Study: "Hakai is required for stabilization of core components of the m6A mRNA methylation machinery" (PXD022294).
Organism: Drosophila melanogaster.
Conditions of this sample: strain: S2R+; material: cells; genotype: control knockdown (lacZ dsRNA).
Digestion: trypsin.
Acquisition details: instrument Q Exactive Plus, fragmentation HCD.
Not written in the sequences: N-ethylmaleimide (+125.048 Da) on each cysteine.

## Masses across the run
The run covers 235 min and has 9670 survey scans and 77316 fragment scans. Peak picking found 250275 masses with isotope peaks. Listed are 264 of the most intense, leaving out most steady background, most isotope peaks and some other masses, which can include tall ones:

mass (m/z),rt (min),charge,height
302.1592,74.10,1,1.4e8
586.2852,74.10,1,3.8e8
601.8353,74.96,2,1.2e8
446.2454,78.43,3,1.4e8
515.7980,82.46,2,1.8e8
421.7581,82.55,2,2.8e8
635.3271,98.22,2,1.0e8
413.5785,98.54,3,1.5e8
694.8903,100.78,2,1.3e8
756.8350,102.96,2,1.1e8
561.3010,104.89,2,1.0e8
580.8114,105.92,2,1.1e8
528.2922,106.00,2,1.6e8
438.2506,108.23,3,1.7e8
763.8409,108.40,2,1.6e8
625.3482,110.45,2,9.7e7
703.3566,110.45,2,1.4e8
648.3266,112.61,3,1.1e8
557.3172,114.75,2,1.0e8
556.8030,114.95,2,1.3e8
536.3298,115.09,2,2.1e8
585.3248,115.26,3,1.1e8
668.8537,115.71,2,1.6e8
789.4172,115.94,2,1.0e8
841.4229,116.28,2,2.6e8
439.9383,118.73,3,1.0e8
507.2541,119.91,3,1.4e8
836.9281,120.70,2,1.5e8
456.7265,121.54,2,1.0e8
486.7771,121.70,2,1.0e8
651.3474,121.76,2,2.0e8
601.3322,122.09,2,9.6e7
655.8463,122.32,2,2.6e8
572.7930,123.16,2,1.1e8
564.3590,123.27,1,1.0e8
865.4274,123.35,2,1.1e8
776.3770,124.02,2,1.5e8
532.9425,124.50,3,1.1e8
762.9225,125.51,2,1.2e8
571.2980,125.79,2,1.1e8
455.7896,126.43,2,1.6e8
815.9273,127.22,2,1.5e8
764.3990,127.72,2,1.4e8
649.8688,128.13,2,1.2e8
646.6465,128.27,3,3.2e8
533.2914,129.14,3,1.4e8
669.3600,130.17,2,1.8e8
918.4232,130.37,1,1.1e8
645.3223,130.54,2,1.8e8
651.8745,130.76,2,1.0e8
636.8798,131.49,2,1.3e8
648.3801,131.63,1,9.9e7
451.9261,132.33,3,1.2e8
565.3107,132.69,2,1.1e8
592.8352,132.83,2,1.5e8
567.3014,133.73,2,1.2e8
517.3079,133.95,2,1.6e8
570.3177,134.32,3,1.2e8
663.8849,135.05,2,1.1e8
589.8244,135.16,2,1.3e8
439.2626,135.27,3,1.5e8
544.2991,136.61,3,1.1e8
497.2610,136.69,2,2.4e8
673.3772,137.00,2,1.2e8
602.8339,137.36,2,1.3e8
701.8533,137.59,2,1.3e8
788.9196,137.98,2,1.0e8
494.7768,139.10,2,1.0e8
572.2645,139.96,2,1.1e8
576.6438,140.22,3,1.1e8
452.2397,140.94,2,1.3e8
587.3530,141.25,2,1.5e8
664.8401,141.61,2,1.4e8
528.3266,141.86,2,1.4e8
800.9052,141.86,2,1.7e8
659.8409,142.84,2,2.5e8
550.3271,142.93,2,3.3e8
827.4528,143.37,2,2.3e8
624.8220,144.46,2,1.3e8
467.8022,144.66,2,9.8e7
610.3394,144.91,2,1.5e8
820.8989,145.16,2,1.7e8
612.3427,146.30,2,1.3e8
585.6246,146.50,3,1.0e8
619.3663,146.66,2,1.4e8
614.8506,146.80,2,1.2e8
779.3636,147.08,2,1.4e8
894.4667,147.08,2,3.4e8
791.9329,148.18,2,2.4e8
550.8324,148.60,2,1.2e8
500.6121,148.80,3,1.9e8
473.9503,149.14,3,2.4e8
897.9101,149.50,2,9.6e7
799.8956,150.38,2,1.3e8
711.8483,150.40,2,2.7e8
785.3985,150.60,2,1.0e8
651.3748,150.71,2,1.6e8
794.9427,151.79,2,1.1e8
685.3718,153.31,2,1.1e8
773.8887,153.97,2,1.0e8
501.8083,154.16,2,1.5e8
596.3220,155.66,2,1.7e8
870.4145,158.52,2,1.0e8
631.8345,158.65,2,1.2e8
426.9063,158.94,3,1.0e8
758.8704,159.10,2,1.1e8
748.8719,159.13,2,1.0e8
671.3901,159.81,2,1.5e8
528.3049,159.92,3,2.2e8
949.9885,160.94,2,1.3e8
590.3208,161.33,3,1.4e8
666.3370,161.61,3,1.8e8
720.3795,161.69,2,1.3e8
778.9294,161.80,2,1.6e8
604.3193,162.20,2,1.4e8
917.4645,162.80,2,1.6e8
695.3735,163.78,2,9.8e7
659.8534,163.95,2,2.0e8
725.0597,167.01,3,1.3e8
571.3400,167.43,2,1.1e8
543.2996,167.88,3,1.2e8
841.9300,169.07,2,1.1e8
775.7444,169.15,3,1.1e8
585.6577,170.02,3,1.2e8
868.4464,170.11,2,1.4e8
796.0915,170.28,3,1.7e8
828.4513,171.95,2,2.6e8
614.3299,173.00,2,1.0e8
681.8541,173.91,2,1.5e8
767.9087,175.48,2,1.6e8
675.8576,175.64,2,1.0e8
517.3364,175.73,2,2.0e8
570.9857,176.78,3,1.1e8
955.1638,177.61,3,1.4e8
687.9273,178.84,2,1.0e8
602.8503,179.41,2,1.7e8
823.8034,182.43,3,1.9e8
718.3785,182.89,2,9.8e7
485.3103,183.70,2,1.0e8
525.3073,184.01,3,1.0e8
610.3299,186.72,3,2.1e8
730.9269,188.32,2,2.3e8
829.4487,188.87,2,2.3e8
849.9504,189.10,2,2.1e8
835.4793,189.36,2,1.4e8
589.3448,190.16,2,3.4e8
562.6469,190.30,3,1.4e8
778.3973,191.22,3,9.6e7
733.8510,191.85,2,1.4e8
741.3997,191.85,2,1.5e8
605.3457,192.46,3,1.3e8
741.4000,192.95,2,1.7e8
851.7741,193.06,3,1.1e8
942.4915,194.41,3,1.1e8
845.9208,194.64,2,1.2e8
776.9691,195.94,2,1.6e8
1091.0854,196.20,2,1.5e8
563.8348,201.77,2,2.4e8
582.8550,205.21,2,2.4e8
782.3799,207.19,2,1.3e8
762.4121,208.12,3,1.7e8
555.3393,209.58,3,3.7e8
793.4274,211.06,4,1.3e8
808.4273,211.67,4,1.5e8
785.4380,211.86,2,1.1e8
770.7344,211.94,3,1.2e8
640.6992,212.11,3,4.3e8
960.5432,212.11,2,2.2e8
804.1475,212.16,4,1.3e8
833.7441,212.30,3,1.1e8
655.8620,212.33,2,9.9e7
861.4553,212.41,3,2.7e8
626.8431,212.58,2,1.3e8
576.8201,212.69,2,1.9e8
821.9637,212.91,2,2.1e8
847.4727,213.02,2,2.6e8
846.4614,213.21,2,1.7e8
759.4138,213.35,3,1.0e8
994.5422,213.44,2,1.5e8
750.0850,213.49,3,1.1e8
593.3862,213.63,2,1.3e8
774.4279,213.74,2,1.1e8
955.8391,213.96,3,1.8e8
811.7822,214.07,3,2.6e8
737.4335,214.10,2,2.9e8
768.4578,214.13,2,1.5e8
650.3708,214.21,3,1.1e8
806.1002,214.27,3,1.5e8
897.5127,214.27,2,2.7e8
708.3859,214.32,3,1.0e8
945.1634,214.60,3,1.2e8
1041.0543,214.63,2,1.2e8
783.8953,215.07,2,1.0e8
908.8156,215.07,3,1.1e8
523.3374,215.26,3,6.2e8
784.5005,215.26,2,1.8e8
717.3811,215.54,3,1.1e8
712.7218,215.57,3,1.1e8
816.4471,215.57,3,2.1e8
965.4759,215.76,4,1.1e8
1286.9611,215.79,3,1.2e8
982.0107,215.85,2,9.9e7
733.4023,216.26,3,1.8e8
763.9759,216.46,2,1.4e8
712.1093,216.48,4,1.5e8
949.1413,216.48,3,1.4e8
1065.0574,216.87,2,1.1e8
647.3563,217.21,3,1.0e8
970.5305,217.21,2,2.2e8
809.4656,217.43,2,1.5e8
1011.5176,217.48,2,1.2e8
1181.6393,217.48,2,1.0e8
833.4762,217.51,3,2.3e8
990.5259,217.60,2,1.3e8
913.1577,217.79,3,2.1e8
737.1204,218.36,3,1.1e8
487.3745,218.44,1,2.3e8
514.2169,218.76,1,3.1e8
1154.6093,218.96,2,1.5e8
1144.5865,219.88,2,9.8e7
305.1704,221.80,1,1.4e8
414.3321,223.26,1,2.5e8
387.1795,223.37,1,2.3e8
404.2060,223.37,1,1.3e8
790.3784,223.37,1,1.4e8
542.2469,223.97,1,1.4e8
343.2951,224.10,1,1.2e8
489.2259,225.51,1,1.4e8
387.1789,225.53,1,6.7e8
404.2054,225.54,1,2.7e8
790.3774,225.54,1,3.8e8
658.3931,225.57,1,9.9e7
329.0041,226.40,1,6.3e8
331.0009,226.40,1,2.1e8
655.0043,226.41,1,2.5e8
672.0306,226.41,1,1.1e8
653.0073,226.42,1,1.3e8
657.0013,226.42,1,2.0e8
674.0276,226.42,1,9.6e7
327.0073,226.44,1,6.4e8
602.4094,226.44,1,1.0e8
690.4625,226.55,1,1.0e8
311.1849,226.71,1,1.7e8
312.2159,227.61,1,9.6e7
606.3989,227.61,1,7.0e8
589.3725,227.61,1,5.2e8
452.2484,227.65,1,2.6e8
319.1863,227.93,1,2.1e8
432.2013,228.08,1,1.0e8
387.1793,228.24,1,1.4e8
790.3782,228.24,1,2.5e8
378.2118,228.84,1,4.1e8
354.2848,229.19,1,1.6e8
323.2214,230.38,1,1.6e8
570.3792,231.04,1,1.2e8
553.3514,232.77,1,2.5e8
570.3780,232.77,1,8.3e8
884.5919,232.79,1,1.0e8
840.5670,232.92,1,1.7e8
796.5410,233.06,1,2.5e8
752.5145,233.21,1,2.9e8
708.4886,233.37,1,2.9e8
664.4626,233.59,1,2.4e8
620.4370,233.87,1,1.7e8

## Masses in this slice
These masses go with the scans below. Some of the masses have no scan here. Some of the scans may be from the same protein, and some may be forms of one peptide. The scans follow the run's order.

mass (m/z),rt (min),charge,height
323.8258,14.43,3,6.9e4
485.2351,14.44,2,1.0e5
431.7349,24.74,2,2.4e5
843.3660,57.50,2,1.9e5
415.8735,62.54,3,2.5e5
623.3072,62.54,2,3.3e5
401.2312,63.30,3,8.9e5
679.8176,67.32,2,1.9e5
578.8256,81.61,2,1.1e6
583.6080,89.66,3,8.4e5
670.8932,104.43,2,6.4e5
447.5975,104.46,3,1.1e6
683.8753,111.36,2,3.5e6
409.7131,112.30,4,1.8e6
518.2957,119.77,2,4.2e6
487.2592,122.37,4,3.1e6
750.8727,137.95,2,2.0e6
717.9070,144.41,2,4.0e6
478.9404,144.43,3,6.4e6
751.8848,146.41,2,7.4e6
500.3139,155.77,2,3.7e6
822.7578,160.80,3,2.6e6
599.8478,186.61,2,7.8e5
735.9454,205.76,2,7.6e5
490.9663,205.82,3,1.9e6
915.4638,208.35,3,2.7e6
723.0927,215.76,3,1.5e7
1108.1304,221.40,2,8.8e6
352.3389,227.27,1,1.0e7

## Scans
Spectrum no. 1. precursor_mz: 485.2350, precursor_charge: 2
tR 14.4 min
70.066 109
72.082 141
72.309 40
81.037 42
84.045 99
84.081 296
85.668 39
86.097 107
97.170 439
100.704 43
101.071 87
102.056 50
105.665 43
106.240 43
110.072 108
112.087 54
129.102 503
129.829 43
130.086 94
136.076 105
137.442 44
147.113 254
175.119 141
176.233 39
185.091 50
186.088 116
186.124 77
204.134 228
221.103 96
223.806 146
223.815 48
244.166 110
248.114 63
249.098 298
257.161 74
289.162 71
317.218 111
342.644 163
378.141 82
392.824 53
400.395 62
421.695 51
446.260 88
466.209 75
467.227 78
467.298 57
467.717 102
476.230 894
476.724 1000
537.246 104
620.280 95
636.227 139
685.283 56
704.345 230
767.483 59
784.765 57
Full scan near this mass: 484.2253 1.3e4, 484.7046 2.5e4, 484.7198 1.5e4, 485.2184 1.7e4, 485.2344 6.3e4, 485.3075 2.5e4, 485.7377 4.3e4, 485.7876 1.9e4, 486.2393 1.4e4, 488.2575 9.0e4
Suggested sequence: QHEEELGK
Match probability: 95%
Not ruled out: n/a
Protein: MIP06744p (raptor-RA, C3KKC3)
Fragment assignments:
84.05  imm E-H2O
84.08  imm K-NH3
86.10  imm L/I
101.07  a1
102.06  imm E
110.07  imm H
129.10  y1-H2O
130.09  y1-NH3
147.11  y1
186.12  y2-H2O
204.13  y2
248.11  b2-H2O
249.10  b2-NH3
317.22  y3
378.14  b3-NH3
446.26  y4
476.23  precursor-H2O^2
476.72  precursor-NH3^2
636.23  b5-NH3
704.35  y6

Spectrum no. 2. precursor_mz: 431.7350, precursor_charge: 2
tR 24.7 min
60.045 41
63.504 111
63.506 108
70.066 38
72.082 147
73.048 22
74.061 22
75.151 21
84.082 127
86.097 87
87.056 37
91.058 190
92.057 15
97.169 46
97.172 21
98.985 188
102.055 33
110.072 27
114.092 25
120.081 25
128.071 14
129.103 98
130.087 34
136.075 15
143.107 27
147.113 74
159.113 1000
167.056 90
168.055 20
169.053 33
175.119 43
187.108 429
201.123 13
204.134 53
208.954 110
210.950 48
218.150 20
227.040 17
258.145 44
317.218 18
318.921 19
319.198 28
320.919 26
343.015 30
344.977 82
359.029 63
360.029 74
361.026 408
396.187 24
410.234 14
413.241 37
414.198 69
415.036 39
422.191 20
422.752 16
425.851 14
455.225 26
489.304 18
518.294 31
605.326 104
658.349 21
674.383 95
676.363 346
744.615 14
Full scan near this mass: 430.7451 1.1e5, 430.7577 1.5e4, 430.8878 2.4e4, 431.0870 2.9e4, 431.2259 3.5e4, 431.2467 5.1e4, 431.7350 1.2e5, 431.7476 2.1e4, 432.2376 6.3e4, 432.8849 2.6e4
Suggested sequence: SVASGGSIGK
Match probability: 99%
Not ruled out: n/a
Protein: MIP06744p (raptor-RA, C3KKC3)
Fragment assignments:
60.05  a1
72.08  imm V
84.08  imm K-NH3
86.10  imm L/I
129.10  y1-H2O
130.09  y1-NH3
147.11  y1
159.11  a2
187.11  b2
201.12  SI internal
204.13  y2
258.15  b3
317.22  y3
518.29  y6
605.33  y7
658.35  y8-H2O
676.36  y8

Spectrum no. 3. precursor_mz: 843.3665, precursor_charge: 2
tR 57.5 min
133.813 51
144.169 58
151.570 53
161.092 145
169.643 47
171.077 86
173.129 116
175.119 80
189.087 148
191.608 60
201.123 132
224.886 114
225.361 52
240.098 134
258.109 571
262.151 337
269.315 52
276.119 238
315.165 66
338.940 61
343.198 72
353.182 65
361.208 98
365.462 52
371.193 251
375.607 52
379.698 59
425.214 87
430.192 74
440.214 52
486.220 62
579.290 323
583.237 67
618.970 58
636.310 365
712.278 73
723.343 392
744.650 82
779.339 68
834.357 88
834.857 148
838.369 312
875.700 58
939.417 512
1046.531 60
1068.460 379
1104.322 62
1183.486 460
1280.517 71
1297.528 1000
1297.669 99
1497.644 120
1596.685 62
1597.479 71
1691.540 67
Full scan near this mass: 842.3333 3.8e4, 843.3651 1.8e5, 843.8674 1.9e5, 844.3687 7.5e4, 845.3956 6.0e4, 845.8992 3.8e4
Suggested sequence: TSSINDETDSGPGYSR
Match probability: 99%
Not ruled out: n/a
Protein: MIP06744p (raptor-RA, C3KKC3)
Fragment assignments:
161.09  a2
171.08  b2-H2O
173.13  SI-CO internal
175.12  y1
189.09  b2
201.12  SI internal
258.11  b3-H2O
262.15  y2
276.12  b3
315.17  SIN internal
371.19  b4-H2O
425.21  y3
430.19  SIND internal
486.22  b5-NH3
579.29  y5
583.24  y11-H2O^2
636.31  y6
723.34  y7
834.36  precursor-H2O^2
834.86  precursor-NH3^2
838.37  y8
939.42  y9
1068.46  y10
1183.49  y11
1297.53  y12
1497.64  y14

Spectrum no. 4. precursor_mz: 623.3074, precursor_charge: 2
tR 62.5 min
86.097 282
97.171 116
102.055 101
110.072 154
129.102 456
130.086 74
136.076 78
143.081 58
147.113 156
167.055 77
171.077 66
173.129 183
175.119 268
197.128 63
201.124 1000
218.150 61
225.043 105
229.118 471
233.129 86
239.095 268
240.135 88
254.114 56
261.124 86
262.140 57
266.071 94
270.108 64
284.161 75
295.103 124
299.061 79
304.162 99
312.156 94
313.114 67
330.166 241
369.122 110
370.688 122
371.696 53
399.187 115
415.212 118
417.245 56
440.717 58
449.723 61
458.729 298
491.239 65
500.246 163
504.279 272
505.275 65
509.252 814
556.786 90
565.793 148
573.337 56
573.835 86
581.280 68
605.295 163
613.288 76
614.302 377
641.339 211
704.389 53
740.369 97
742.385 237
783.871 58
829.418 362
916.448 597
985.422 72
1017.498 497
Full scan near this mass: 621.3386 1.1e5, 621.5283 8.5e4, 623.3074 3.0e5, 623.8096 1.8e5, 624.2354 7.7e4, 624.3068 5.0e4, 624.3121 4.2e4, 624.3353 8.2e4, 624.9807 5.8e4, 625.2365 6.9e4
Suggested sequence: DLTSSTHSLER
Match probability: 99%
Not ruled out: n/a
Protein: MIP06744p (raptor-RA, C3KKC3)
Fragment assignments:
86.10  imm L/I
102.06  imm E
110.07  imm H
175.12  y1
201.12  a2
229.12  b2
304.16  y2
312.16  b3-H2O
330.17  b3
371.70  y6^2
399.19  b4-H2O
415.21  y7^2
417.25  y3
449.72  y8-H2O^2
458.73  y8^2
500.25  y9-H2O^2
504.28  y4
509.25  y9^2
556.79  y10-H2O^2
565.79  y10^2
614.30  precursor-H2O^2
641.34  y5
742.39  y6
829.42  y7
916.45  y8
1017.50  y9

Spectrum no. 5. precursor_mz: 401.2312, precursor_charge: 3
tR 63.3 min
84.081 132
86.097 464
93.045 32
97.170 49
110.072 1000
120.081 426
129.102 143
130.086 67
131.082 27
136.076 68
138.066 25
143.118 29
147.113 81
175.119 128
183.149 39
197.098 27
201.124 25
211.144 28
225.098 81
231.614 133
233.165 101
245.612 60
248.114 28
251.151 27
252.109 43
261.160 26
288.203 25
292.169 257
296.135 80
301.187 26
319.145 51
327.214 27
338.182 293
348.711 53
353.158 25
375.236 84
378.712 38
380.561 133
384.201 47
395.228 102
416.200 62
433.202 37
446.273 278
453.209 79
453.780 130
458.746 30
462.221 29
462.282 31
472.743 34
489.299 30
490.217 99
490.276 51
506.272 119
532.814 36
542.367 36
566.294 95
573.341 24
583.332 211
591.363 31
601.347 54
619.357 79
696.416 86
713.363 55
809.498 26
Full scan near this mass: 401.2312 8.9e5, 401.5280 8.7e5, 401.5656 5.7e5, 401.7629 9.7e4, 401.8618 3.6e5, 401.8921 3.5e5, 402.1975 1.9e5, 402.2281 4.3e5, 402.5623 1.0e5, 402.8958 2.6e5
Suggested sequence: HSAPILHASLR
Match probability: 99%
Not ruled out: n/a
Protein: MIP06744p (raptor-RA, C3KKC3)
Fragment assignments:
86.10  imm L/I
110.07  imm H
175.12  y1
183.15  PI-CO internal
197.10  b4^2
201.12  SL internal
211.14  PI internal
225.10  b2
251.15  LH internal
288.20  y2
292.17  y5^2
296.14  b3
348.71  y6^2
375.24  y3
378.71  b7^2
395.23  precursor-H2O^3
446.27  y4
453.78  y8^2
489.30  y9^2
506.27  b5
532.81  y10^2
583.33  y5
591.36  a6
601.35  b6-H2O
619.36  b6
696.42  y6
809.50  y7
Apparently also in the isolation window: HNTHFLDYR [z=3] - b2 252.11, y2 338.18, b3 353.16, y3 453.21, b4 490.22, y4 566.29, y5 713.36

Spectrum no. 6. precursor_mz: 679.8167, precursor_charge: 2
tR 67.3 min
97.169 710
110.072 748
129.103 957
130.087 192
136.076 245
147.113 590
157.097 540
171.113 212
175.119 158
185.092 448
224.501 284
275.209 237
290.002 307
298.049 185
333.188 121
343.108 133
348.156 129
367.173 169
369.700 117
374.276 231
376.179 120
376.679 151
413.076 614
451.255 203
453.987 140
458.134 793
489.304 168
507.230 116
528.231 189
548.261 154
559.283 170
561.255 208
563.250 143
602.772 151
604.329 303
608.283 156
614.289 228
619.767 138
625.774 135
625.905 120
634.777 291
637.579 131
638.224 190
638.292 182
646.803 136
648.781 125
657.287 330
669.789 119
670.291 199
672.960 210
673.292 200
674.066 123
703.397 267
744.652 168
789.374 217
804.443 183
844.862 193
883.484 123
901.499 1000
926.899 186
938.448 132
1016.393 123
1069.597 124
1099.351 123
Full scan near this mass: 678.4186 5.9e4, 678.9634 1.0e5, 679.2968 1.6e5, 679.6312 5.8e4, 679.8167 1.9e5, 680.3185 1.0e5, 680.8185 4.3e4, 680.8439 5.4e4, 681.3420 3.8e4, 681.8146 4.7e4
Suggested sequence: CNDPTVDDVKK
Match probability: 99%
Not ruled out: n/a
Protein: MIP06744p (raptor-RA, C3KKC3)
Fragment assignments:
129.10  y1-H2O
130.09  y1-NH3
147.11  y1
275.21  y2
343.11  b2
374.28  y3
451.26  y8^2
458.13  b3
489.30  y4
528.23  PTVDD internal
604.33  y5
638.22  b5-H2O
703.40  y6
804.44  y7
883.48  y8-H2O
901.50  y8

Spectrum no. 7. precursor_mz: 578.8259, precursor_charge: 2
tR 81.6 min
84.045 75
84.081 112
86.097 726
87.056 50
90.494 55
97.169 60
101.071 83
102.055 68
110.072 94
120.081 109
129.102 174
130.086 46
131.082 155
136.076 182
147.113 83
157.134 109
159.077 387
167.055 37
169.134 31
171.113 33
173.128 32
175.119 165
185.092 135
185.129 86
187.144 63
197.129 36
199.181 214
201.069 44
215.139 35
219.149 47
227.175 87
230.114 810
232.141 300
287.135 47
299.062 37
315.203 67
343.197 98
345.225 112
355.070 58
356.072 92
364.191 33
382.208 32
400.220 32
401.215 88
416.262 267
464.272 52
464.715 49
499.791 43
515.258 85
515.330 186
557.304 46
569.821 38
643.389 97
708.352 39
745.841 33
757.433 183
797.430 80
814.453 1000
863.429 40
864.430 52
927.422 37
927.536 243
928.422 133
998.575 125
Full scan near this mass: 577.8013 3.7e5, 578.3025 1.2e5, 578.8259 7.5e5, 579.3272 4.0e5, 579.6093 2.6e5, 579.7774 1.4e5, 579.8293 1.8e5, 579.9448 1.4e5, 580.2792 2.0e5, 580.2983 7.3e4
Suggested sequence: SAALGNQVAIGR
Match probability: 99%
Not ruled out: n/a
Protein: MIP06744p (raptor-RA, C3KKC3)
Fragment assignments:
84.05  imm Q-NH3
86.10  imm L/I
87.06  imm N
101.07  imm Q
131.08  a2
157.13  AL-CO internal
159.08  b2
171.11  LG internal
175.12  y1
185.13  AL internal
230.11  b3
232.14  y2
315.20  a4
343.20  b4
345.23  y3
382.21  b5-H2O
400.22  b5
416.26  y4
464.27  y9^2
499.79  y10^2
515.33  y5
569.82  precursor-H2O^2
643.39  y6
757.43  y7
797.43  y8-NH3
814.45  y8
927.54  y9
998.58  y10

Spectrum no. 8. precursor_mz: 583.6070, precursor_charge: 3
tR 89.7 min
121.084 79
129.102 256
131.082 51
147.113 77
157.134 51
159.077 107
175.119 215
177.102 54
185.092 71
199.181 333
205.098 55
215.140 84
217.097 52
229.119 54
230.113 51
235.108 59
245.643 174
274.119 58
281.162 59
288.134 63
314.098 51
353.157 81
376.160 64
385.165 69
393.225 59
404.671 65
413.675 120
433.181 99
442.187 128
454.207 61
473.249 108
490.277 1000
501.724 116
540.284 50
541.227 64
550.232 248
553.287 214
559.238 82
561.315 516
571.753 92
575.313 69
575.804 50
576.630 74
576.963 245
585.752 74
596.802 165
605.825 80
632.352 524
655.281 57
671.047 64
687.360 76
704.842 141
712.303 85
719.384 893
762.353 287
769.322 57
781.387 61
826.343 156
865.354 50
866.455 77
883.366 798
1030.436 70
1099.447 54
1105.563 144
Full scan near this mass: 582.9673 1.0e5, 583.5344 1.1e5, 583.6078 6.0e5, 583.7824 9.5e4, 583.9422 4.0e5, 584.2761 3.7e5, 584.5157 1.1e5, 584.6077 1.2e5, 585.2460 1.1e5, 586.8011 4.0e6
Suggested sequence: SGAHTSGGGGGGFSAAPFAR
Match probability: 99%
Not ruled out: n/a
Protein: MIP06744p (raptor-RA, C3KKC3)
Fragment assignments:
131.08  SA-CO internal
159.08  SA internal
175.12  y1
177.10  GF-CO internal
205.10  GF internal
217.10  FS-H2O internal
230.11  SAA internal
235.11  FS internal
245.64  y4^2
281.16  y5^2
353.16  b4
376.16  b10-H2O^2
385.17  b10^2
393.23  y3
404.67  b11-H2O^2
413.68  b11^2
433.18  b12-H2O^2
442.19  b12^2
454.21  b5
473.25  y4-NH3
490.28  y4
550.23  b14-H2O^2
559.24  b14^2
561.32  y5
585.75  b15-H2O^2
632.35  y6
655.28  b8
712.30  b9
719.38  y7
769.32  b10
826.34  b11
865.35  b12-H2O
866.46  y8
883.37  b12
1030.44  b13
1099.45  b14-H2O

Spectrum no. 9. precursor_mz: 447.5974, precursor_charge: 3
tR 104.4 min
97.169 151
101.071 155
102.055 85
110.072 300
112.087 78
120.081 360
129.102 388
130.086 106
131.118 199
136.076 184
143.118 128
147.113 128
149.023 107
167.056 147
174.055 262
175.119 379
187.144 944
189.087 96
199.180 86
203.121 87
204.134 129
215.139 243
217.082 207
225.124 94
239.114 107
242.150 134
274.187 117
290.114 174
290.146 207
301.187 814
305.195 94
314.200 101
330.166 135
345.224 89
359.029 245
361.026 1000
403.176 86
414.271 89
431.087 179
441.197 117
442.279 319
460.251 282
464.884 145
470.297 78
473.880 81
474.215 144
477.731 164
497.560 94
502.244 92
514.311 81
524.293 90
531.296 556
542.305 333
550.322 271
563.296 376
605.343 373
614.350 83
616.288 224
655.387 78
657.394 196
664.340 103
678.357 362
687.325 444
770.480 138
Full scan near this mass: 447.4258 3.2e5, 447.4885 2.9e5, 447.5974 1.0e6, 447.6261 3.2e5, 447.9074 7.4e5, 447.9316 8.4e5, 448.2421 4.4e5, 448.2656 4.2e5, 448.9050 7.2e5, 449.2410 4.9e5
Suggested sequence: IQSELIDKIPGK
Match probability: 99%
Not ruled out: n/a
Protein: MIP06744p (raptor-RA, C3KKC3)
Fragment assignments:
101.07  imm Q
102.06  imm E
129.10  y1-H2O
130.09  y1-NH3
147.11  y1
204.13  y2
225.12  b2-NH3
242.15  b2
301.19  y3
330.17  SEL internal
414.27  y4
441.20  b4-NH3
442.28  y8^2
470.30  LIDK internal
550.32  y10^2
605.34  y11-H2O^2
614.35  y11^2
657.39  y6
770.48  y7
Apparently also in the isolation window: GRLNTLANVCR [z=3] - y1 175.12, y2 403.18, y3 502.24, b5 542.31, y4 616.29, b6 655.39, y5 687.33

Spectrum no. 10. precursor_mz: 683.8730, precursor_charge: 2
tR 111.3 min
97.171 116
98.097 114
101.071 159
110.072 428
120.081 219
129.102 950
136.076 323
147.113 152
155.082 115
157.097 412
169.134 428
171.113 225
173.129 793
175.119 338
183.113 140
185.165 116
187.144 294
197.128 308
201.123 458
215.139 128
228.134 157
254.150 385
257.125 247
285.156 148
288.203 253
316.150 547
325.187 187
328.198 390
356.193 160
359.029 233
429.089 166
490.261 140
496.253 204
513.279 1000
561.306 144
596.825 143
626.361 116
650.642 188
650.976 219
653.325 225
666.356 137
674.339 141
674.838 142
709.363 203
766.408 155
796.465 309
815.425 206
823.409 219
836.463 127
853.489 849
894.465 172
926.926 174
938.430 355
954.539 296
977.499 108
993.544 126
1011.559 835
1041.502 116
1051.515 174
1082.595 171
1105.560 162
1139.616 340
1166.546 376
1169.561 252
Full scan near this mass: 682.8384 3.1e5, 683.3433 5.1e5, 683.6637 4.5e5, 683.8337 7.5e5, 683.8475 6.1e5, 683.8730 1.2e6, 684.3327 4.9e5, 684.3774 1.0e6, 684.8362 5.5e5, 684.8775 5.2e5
Suggested sequence: GVAGAGTGLGLPSGPR
Match probability: 99%
Not ruled out: n/a
Protein: MIP06744p (raptor-RA, C3KKC3)
Fragment assignments:
129.10  a2
157.10  b2
175.12  y1
228.13  b3
257.13  AGAG internal
285.16  b4
328.20  a5
356.19  b5
496.25  b7-H2O
513.28  y5
561.31  y13-H2O^2
596.83  y14-H2O^2
626.36  y6
666.36  b9-H2O
796.47  y8
836.46  b11-H2O
853.49  y9
954.54  y10
993.54  y11-H2O
1011.56  y11
1082.60  y12
1139.62  y13

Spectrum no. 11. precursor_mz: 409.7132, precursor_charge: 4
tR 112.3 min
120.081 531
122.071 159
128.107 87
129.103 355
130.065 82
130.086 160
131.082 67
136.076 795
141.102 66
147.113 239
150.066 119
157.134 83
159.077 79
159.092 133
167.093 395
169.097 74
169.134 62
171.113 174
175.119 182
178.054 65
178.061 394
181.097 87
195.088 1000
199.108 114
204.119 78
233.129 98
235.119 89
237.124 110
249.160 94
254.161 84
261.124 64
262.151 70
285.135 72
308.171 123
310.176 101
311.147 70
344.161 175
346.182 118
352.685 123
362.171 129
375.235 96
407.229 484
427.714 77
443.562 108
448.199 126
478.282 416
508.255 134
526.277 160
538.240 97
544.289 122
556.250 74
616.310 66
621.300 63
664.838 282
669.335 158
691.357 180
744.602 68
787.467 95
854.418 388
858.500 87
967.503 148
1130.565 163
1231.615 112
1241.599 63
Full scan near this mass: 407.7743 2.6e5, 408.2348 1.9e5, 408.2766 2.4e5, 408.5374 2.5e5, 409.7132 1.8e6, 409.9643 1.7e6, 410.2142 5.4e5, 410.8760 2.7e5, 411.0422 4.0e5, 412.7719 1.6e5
Suggested sequence: IGHPTYLYFHPYK
Match probability: 99%
Not ruled out: n/a
Protein: MIP06744p (raptor-RA, C3KKC3)
Fragment assignments:
120.08  imm F
129.10  y1-H2O
130.09  y1-NH3
136.08  imm Y
147.11  y1
167.09  GH-CO internal
171.11  b2
181.10  PT-H2O internal
195.09  GH internal
199.11  PT internal
204.12  y3^2
233.13  PY-CO internal
235.12  HP internal
261.12  PY internal
285.14  FH internal
308.17  b3
310.18  y2
344.16  PTY-H2O internal
346.18  y5^2
362.17  PTY internal
407.23  y3
427.71  y6^2
443.56  y10^3
448.20  YFH internal
508.26  y12^3
526.28  y4-H2O
544.29  y4
616.31  y9^2
664.84  y10^2
669.34  b6
691.36  y5
854.42  y6
967.50  y7
1130.57  y8
1231.62  y9

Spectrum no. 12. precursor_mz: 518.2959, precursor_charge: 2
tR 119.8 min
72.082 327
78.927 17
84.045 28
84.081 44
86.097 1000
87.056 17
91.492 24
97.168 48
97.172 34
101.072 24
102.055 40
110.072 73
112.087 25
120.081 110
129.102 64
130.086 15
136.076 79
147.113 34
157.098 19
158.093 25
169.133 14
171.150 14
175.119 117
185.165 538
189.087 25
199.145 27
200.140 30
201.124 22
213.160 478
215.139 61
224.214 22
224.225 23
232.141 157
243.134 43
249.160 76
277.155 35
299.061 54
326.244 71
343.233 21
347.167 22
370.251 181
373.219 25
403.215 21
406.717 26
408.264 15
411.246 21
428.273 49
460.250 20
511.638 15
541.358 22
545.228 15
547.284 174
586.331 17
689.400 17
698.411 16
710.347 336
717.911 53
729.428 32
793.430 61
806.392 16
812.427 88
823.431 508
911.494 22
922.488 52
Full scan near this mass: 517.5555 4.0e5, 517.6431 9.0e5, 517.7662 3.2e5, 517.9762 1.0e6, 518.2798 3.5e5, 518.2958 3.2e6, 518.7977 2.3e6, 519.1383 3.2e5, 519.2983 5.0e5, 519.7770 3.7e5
Suggested sequence: IVIYSLDGR
Match probability: 99%
Not ruled out: n/a
Protein: MIP06744p (raptor-RA, C3KKC3)
Fragment assignments:
72.08  imm V
86.10  imm L/I
112.09  imm R-NH3
136.08  imm Y
158.09  y1-NH3
175.12  y1
185.17  a2
201.12  SL internal
213.16  b2
232.14  y2
249.16  IY-CO internal
277.16  IY internal
326.24  b3
347.17  y3
403.22  y7-H2O^2
460.25  y4
547.28  y5
710.35  y6
823.43  y7

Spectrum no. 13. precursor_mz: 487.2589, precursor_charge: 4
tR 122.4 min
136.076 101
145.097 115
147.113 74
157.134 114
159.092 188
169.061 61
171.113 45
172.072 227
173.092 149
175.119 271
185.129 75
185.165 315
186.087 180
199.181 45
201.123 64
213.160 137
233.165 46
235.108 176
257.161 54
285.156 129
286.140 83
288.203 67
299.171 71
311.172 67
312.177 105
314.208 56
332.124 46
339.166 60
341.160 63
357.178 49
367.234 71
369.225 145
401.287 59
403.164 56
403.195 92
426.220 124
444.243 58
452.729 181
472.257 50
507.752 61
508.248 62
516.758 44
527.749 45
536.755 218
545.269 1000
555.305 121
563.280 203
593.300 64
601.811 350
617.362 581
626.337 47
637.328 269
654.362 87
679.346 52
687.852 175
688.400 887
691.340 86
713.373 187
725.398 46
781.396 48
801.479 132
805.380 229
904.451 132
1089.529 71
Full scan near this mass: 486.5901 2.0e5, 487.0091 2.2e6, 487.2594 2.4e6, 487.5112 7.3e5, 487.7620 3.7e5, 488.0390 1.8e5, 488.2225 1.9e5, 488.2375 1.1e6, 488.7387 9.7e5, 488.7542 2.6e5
Suggested sequence: LVTAWTALGQVNQHNHR isolated at M+1
Match probability: 99%
Not ruled out: n/a
Protein: MIP06744p (raptor-RA, C3KKC3)
Fragment assignments:
145.10  TA-CO internal
157.13  AL-CO internal
159.09  imm W
171.11  LG internal
173.09  TA internal
175.12  y1
185.13  AL internal
185.17  a2
186.09  GQ internal
201.12  VT internal
213.16  b2
285.16  GQV internal
299.17  LGQ internal
312.18  y2
314.21  b3
367.23  b4-H2O
403.20  y6^2
426.22  y3
452.73  y7^2
472.26  WTAL internal
508.25  y8-NH3^2
516.76  y8^2
536.76  y9-NH3^2
545.27  y9^2
563.28  y4
593.30  y10-NH3^2
601.81  y10^2
637.33  y11^2
654.36  b6-H2O
679.35  y12-NH3^2
687.85  y12^2
691.34  y5
725.40  b7-H2O
805.38  y6
904.45  y7
1089.53  y9

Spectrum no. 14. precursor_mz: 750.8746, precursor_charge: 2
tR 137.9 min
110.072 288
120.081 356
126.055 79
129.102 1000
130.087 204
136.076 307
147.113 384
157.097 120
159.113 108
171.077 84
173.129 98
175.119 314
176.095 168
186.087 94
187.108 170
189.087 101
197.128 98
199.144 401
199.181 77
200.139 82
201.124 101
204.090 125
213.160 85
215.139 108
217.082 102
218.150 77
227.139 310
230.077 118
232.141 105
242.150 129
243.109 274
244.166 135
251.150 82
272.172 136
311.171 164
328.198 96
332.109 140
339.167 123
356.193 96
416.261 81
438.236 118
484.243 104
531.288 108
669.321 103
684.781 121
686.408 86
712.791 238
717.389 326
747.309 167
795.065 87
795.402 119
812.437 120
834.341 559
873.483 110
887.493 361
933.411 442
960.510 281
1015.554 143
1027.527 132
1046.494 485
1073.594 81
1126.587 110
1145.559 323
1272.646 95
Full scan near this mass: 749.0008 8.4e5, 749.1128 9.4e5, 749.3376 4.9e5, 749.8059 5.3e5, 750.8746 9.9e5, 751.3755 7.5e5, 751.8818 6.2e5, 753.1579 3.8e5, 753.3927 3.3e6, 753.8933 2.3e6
Suggested sequence: ANGLVLVSGCTEGR
Match probability: 99%
Not ruled out: n/a
Protein: MIP06744p (raptor-RA, C3KKC3)
Fragment assignments:
175.12  y1
186.09  b2
232.14  y2
243.11  b3
328.20  a4
339.17  b4-NH3
356.19  b4
438.24  b5-NH3
747.31  y6
834.34  y7
933.41  y8
1046.49  y9
1145.56  y10

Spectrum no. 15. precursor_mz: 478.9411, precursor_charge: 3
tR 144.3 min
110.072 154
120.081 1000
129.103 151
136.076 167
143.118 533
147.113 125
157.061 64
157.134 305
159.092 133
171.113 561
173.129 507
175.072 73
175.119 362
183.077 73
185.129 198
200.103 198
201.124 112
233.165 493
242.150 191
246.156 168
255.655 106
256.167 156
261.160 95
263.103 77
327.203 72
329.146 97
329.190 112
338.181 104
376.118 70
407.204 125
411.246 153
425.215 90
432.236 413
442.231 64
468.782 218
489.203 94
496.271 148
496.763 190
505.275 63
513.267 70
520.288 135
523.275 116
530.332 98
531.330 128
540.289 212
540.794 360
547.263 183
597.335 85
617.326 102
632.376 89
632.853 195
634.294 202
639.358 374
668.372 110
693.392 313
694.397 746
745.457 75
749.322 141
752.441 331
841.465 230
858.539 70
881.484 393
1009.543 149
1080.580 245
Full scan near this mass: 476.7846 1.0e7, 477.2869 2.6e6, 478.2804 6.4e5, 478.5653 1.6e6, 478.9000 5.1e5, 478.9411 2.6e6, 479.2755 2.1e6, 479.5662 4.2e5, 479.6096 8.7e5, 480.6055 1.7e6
Suggested sequence: VAAIAQEIVEHVR
Match probability: 99%
Not ruled out: n/a
Protein: MIP06744p (raptor-RA, C3KKC3)
Fragment assignments:
110.07  imm H
143.12  a2
171.11  b2
175.12  y1
242.15  b3
256.17  AAI internal
327.20  AAIA internal
329.15  AQE internal
411.25  y3
432.24  y7-H2O^2
442.23  IAQE internal
496.27  y8-H2O^2
496.76  y8-NH3^2
505.28  y8^2
540.29  y4
540.79  y9^2
597.34  y10^2
632.85  y11^2
639.36  y5
668.37  y12^2
752.44  y6
881.48  y7
1009.54  y8
1080.58  y9

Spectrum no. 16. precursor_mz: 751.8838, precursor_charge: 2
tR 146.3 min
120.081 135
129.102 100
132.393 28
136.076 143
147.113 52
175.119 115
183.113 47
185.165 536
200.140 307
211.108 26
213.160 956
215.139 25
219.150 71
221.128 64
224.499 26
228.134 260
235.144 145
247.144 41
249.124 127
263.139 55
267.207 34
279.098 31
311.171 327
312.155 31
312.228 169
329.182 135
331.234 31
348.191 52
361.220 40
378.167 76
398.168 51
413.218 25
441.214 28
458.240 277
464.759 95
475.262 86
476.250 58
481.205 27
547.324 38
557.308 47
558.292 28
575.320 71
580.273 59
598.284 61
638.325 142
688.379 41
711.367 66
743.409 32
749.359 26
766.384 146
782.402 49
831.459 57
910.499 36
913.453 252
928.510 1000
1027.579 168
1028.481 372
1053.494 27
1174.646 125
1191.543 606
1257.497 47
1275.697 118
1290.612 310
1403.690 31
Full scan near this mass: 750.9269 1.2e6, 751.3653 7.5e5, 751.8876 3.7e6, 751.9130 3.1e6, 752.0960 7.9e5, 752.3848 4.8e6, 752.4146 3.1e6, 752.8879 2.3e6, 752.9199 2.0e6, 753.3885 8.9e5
Suggested sequence: VLVYDFQYNSVR
Match probability: 99%
Not ruled out: n/a
Protein: MIP06744p (raptor-RA, C3KKC3)
Fragment assignments:
120.08  imm F
136.08  imm Y
175.12  y1
185.17  a2
213.16  b2
235.14  VY-CO internal
263.14  VY internal
279.10  YD internal
312.23  b3
361.22  y3
378.17  VYD internal
458.24  y4-NH3
475.26  y4
638.33  y5
749.36  y6-NH3
766.38  y6
913.45  y7
1028.48  y8
1191.54  y9
1290.61  y10
1403.69  y11
Apparently also in the isolation window: NLTFVPGNETVLAK [z=2] - y1 147.11, b2 228.13, b3 329.18, y3 331.23, b4 476.25, b5 575.32, y8 831.46, y9 928.51, y10 1027.58, y11 1174.65, y12 1275.70

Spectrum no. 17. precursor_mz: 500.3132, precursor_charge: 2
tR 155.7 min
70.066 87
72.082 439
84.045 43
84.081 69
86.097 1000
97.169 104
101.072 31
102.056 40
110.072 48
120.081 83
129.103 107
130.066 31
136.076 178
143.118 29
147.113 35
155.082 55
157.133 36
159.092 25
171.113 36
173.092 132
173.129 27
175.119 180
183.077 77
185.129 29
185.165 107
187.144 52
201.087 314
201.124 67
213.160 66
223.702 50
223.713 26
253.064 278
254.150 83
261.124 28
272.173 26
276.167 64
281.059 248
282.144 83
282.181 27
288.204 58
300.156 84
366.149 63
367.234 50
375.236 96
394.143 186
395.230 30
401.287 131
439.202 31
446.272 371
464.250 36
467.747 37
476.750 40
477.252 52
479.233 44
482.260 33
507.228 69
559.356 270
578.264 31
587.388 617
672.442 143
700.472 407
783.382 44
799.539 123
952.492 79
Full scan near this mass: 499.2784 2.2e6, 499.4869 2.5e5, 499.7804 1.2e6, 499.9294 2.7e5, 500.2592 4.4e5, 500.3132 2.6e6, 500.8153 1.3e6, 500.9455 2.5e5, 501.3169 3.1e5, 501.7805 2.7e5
Suggested sequence: EAVLSVLIR
Match probability: 99%
Not ruled out: n/a
Protein: MIP06744p (raptor-RA, C3KKC3)
Fragment assignments:
72.08  imm V
84.05  imm E-H2O
86.10  imm L/I
102.06  a1
143.12  AV-CO internal
171.11  AV internal
173.09  a2
173.13  LS-CO internal
175.12  y1
183.08  b2-H2O
185.17  VL-CO internal
201.09  b2
201.12  LS internal
213.16  VL internal
282.14  b3-H2O
288.20  y2
300.16  b3
395.23  b4-H2O
401.29  y3
482.26  b5-H2O
587.39  y5
700.47  y6
799.54  y7
Apparently also in the isolation window: CPIIAVTR [z=2] - y2 276.17, y3 375.24, b3 439.20, y4 446.27, y5 559.36, y6 672.44

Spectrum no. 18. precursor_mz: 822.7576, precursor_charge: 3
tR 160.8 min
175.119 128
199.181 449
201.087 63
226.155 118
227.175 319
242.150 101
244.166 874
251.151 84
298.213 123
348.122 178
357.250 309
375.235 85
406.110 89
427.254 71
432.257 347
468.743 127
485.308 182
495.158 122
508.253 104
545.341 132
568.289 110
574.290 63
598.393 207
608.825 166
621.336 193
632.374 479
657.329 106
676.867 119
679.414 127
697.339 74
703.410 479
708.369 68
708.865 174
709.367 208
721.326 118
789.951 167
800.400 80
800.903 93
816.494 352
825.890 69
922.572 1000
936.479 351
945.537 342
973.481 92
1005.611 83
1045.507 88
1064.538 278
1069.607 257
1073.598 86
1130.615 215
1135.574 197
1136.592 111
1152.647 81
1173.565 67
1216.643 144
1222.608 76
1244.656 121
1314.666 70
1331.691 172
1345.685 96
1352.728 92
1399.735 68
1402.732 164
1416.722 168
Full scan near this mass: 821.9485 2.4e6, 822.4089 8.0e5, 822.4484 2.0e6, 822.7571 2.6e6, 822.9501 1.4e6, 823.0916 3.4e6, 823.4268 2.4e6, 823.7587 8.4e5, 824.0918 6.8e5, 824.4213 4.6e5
Suggested sequence: HIEQISDIQASNGQELASLGSLR
Match probability: 99%
Not ruled out: n/a
Protein: MIP06744p (raptor-RA, C3KKC3)
Fragment assignments:
175.12  y1
242.15  QI internal
251.15  b2
375.24  y3
432.26  y4
468.74  b8^2
508.25  b4
545.34  y5
568.29  b10^2
621.34  b5
632.37  y6
697.34  b13^2
703.41  y7
708.37  b6
816.49  y8
825.89  b15^2
936.48  b8
945.54  y9
1064.54  b9
1073.60  y10
1130.62  y11
1135.57  b10
1222.61  b11
1244.66  y12
1314.67  y13-NH3
1331.69  y13
1402.73  y14
Apparently also in the isolation window: LIAEM[+15.9949]M[+15.9949]PNILQLPK [z=2] - b2 227.18, y2 244.17, b3 298.21, y3 357.25, b4 427.25, y4 485.31, b5 574.29, y5 598.39, b6 721.33, y8 922.57, b9 1045.51, y9 1069.61, y10 1216.64, y11 1345.69, b12 1399.74, y12 1416.72

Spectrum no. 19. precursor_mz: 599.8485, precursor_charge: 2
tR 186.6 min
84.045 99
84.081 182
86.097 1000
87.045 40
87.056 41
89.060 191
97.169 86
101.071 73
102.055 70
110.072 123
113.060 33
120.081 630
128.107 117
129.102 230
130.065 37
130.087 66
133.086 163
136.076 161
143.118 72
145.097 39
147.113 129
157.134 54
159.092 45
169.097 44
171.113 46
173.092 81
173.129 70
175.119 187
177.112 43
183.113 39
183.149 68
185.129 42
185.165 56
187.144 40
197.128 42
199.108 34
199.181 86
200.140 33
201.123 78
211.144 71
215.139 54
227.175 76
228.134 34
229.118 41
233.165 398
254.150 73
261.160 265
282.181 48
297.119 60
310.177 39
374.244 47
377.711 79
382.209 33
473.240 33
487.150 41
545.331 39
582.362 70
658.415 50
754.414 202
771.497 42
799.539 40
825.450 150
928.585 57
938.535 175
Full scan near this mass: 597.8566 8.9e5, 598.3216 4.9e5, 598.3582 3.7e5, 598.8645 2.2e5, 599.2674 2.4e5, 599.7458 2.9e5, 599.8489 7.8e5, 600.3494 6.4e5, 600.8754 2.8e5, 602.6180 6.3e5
Suggested sequence: FLIAPLAYYK
Match probability: 99%
Not ruled out: n/a
Protein: Xylosyltransferase oxt (oxt, Q7KVA1)
Fragment assignments:
84.08  imm K-NH3
86.10  imm L/I
120.08  imm F
129.10  y1-H2O
130.09  y1-NH3
136.08  imm Y
147.11  y1
157.13  IA-CO internal
169.10  AP internal
183.15  PL-CO internal
185.13  IA internal
199.18  LI-CO internal
211.14  PL internal
227.18  LI internal
233.17  a2
261.16  b2
282.18  IAP internal
310.18  y2
374.24  b3
377.71  y6^2
473.24  y3
754.41  y6
825.45  y7
938.54  y8

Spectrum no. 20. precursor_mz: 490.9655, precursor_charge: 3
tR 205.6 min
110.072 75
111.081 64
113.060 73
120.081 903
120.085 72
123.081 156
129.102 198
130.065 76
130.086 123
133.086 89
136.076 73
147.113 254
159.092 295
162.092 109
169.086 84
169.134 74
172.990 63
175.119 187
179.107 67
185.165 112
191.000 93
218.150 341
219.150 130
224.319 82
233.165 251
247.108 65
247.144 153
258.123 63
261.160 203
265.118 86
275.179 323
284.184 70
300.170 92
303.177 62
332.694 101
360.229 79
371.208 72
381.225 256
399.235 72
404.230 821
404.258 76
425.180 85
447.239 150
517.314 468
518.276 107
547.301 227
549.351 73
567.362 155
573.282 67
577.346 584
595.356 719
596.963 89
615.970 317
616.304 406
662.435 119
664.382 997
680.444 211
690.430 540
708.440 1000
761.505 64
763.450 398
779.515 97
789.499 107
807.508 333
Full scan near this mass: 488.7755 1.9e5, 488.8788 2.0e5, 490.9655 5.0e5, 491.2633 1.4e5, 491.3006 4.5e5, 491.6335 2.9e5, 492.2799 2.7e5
Suggested sequence: ELRPVLVFIWAK
Match probability: 99%
Not ruled out: n/a
Protein: MIP06744p (raptor-RA, C3KKC3)
Fragment assignments:
120.08  imm F
129.10  y1-H2O
130.09  y1-NH3
147.11  y1
159.09  imm W
218.15  y2
219.15  VF-CO internal
233.17  FI-CO internal
247.14  VF internal
258.12  WA internal
261.16  FI internal
300.17  IW internal
332.69  y5^2
360.23  LVF internal
371.21  IWA internal
381.23  b3-H2O
399.24  b3
404.23  y3
404.26  b7^2
447.24  FIW internal
517.31  y4
518.28  FIWA internal
567.36  a5
577.35  b5-H2O
595.36  b5
664.38  y5
680.44  a6
690.43  b6-H2O
708.44  b6
763.45  y6
779.52  a7
789.50  b7-H2O
807.51  b7

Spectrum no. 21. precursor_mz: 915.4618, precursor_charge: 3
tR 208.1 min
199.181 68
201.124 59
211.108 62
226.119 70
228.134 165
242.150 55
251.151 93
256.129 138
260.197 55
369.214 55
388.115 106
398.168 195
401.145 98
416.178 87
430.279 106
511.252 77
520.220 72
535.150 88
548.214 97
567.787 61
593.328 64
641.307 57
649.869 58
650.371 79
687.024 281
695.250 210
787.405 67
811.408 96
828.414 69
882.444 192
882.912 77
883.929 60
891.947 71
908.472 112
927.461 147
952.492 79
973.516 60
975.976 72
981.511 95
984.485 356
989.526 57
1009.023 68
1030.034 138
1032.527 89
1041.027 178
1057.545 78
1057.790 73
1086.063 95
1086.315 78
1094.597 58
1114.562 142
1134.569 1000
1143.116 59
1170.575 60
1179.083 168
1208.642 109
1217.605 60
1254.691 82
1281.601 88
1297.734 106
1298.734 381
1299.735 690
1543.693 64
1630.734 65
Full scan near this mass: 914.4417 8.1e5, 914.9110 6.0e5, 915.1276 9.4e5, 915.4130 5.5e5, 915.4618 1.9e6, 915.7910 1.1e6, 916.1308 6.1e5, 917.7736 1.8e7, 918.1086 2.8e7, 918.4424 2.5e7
Suggested sequence: VSSIEFINAQDM[+15.9949]ALNLVAHEDGVVR isolated at M+1
Match probability: 99%
Not ruled out: n/a
Protein: MIP06744p (raptor-RA, C3KKC3)
Fragment assignments:
256.13  b3-H2O
369.21  b4-H2O
430.28  y4
811.41  y7
882.44  y8
891.95  y16^2
927.46  y17^2
952.49  y18-CH4SO^2
975.98  y18-NH3^2
981.51  y9
984.49  y18^2
1009.02  y19-CH4SO^2
1041.03  y19^2
1094.60  y10
1114.56  y20^2
1170.58  y21-NH3^2
1179.08  y21^2
1208.64  y11

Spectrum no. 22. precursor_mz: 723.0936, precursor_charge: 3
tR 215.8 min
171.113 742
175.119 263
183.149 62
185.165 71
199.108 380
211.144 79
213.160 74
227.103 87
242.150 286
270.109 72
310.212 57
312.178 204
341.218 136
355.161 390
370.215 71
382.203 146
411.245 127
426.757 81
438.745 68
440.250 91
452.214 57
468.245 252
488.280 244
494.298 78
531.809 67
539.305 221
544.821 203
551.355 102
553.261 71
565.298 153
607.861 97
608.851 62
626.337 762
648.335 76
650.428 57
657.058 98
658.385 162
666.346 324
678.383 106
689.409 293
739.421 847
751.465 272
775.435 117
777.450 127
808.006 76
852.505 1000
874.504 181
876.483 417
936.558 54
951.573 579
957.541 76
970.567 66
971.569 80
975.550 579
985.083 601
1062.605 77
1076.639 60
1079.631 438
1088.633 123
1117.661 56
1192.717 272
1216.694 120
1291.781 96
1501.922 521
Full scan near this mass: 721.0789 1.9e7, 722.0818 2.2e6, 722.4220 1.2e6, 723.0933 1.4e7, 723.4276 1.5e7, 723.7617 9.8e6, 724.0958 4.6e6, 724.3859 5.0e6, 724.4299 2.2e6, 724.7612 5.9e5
Suggested sequence: TPPEQLPIVLQVLLSQVHR
Match probability: 85%
Not ruled out: PTPEQLPIVLQVLLSQVHR, 15%
Protein: MIP06744p (raptor-RA, C3KKC3)
Fragment assignments (best match):
171.11  a2
175.12  y1
183.15  LP-CO internal
185.17  IV-CO internal
199.11  b2
211.14  LP internal
213.16  IV internal
227.10  PE internal
242.15  QL internal
310.21  PIV internal
312.18  y2
341.22  VLQ internal
355.16  PEQ internal
370.22  y6^2
411.25  y3
426.76  y7^2
452.21  PPEQ internal
468.25  PEQL internal
531.81  y9-NH3^2
539.31  y4
551.36  PIVLQ internal
553.26  b5
565.30  PPEQL internal
626.34  y5
648.34  b6-H2O
650.43  PIVLQV internal
657.06  y17^3
666.35  b6
678.38  PEQLPI internal
689.41  y18^3
739.42  y6
751.47  y13^2
808.01  y14^2
852.51  y7
876.48  b8
936.56  y16^2
951.57  y8
957.54  b9-H2O
975.55  b9
985.08  y17^2
1062.61  y9-NH3
1079.63  y9
1088.63  b10
1192.72  y10
1216.69  b11
1291.78  y11
1501.92  y13

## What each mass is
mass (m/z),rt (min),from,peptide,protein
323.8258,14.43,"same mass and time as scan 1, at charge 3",QHEEELGK,raptor-RA
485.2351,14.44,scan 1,QHEEELGK,raptor-RA
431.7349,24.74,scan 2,SVASGGSIGK,raptor-RA
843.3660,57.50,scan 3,TSSINDETDSGPGYSR,raptor-RA
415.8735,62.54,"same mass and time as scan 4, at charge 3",DLTSSTHSLER,raptor-RA
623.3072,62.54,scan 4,DLTSSTHSLER,raptor-RA
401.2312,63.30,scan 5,HSAPILHASLR,raptor-RA
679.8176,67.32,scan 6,CNDPTVDDVKK,raptor-RA
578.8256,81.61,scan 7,SAALGNQVAIGR,raptor-RA
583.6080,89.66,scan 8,SGAHTSGGGGGGFSAAPFAR,raptor-RA
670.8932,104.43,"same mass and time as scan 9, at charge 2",IQSELIDKIPGK,raptor-RA
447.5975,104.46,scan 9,IQSELIDKIPGK,raptor-RA
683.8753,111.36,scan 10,GVAGAGTGLGLPSGPR,raptor-RA
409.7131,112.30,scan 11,IGHPTYLYFHPYK,raptor-RA
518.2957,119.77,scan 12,IVIYSLDGR,raptor-RA
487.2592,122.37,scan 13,LVTAWTALGQVNQHNHR isolated at M+1,raptor-RA
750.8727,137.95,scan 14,ANGLVLVSGCTEGR,raptor-RA
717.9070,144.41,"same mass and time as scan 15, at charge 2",VAAIAQEIVEHVR,raptor-RA
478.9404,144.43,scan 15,VAAIAQEIVEHVR,raptor-RA
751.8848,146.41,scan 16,VLVYDFQYNSVR,raptor-RA
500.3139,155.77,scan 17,EAVLSVLIR,raptor-RA
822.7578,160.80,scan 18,HIEQISDIQASNGQELASLGSLR,raptor-RA
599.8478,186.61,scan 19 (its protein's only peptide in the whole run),FLIAPLAYYK,oxt (rests on one peptide)
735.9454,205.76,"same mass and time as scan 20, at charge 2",ELRPVLVFIWAK,raptor-RA
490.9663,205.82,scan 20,ELRPVLVFIWAK,raptor-RA
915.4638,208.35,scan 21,VSSIEFINAQDM[+15.9949]ALNLVAHEDGVVR isolated at M+1,raptor-RA
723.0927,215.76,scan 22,TPPEQLPIVLQVLLSQVHR,raptor-RA
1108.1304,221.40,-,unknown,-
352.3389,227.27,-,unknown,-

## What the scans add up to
- Scans 1, 2, 3, 4, 5, 6, 7, 8, 9, 10, 11, 12, 13, 14, 15, 16, 17, 18, 20, 21 and 22: 21 peptides of MIP06744p (raptor-RA, C3KKC3). These scans cover residues 39-47, 77-88, 118-140, 281-291, 371-378, 469-480, 607-625, 665-676, 883-893, 974-986, 1082-1113, 1246-1257, 1293-1337, 1359-1375, 1378-1387, 1492-1516, 1564-1572 and 1588-1600 of its 1621 residues.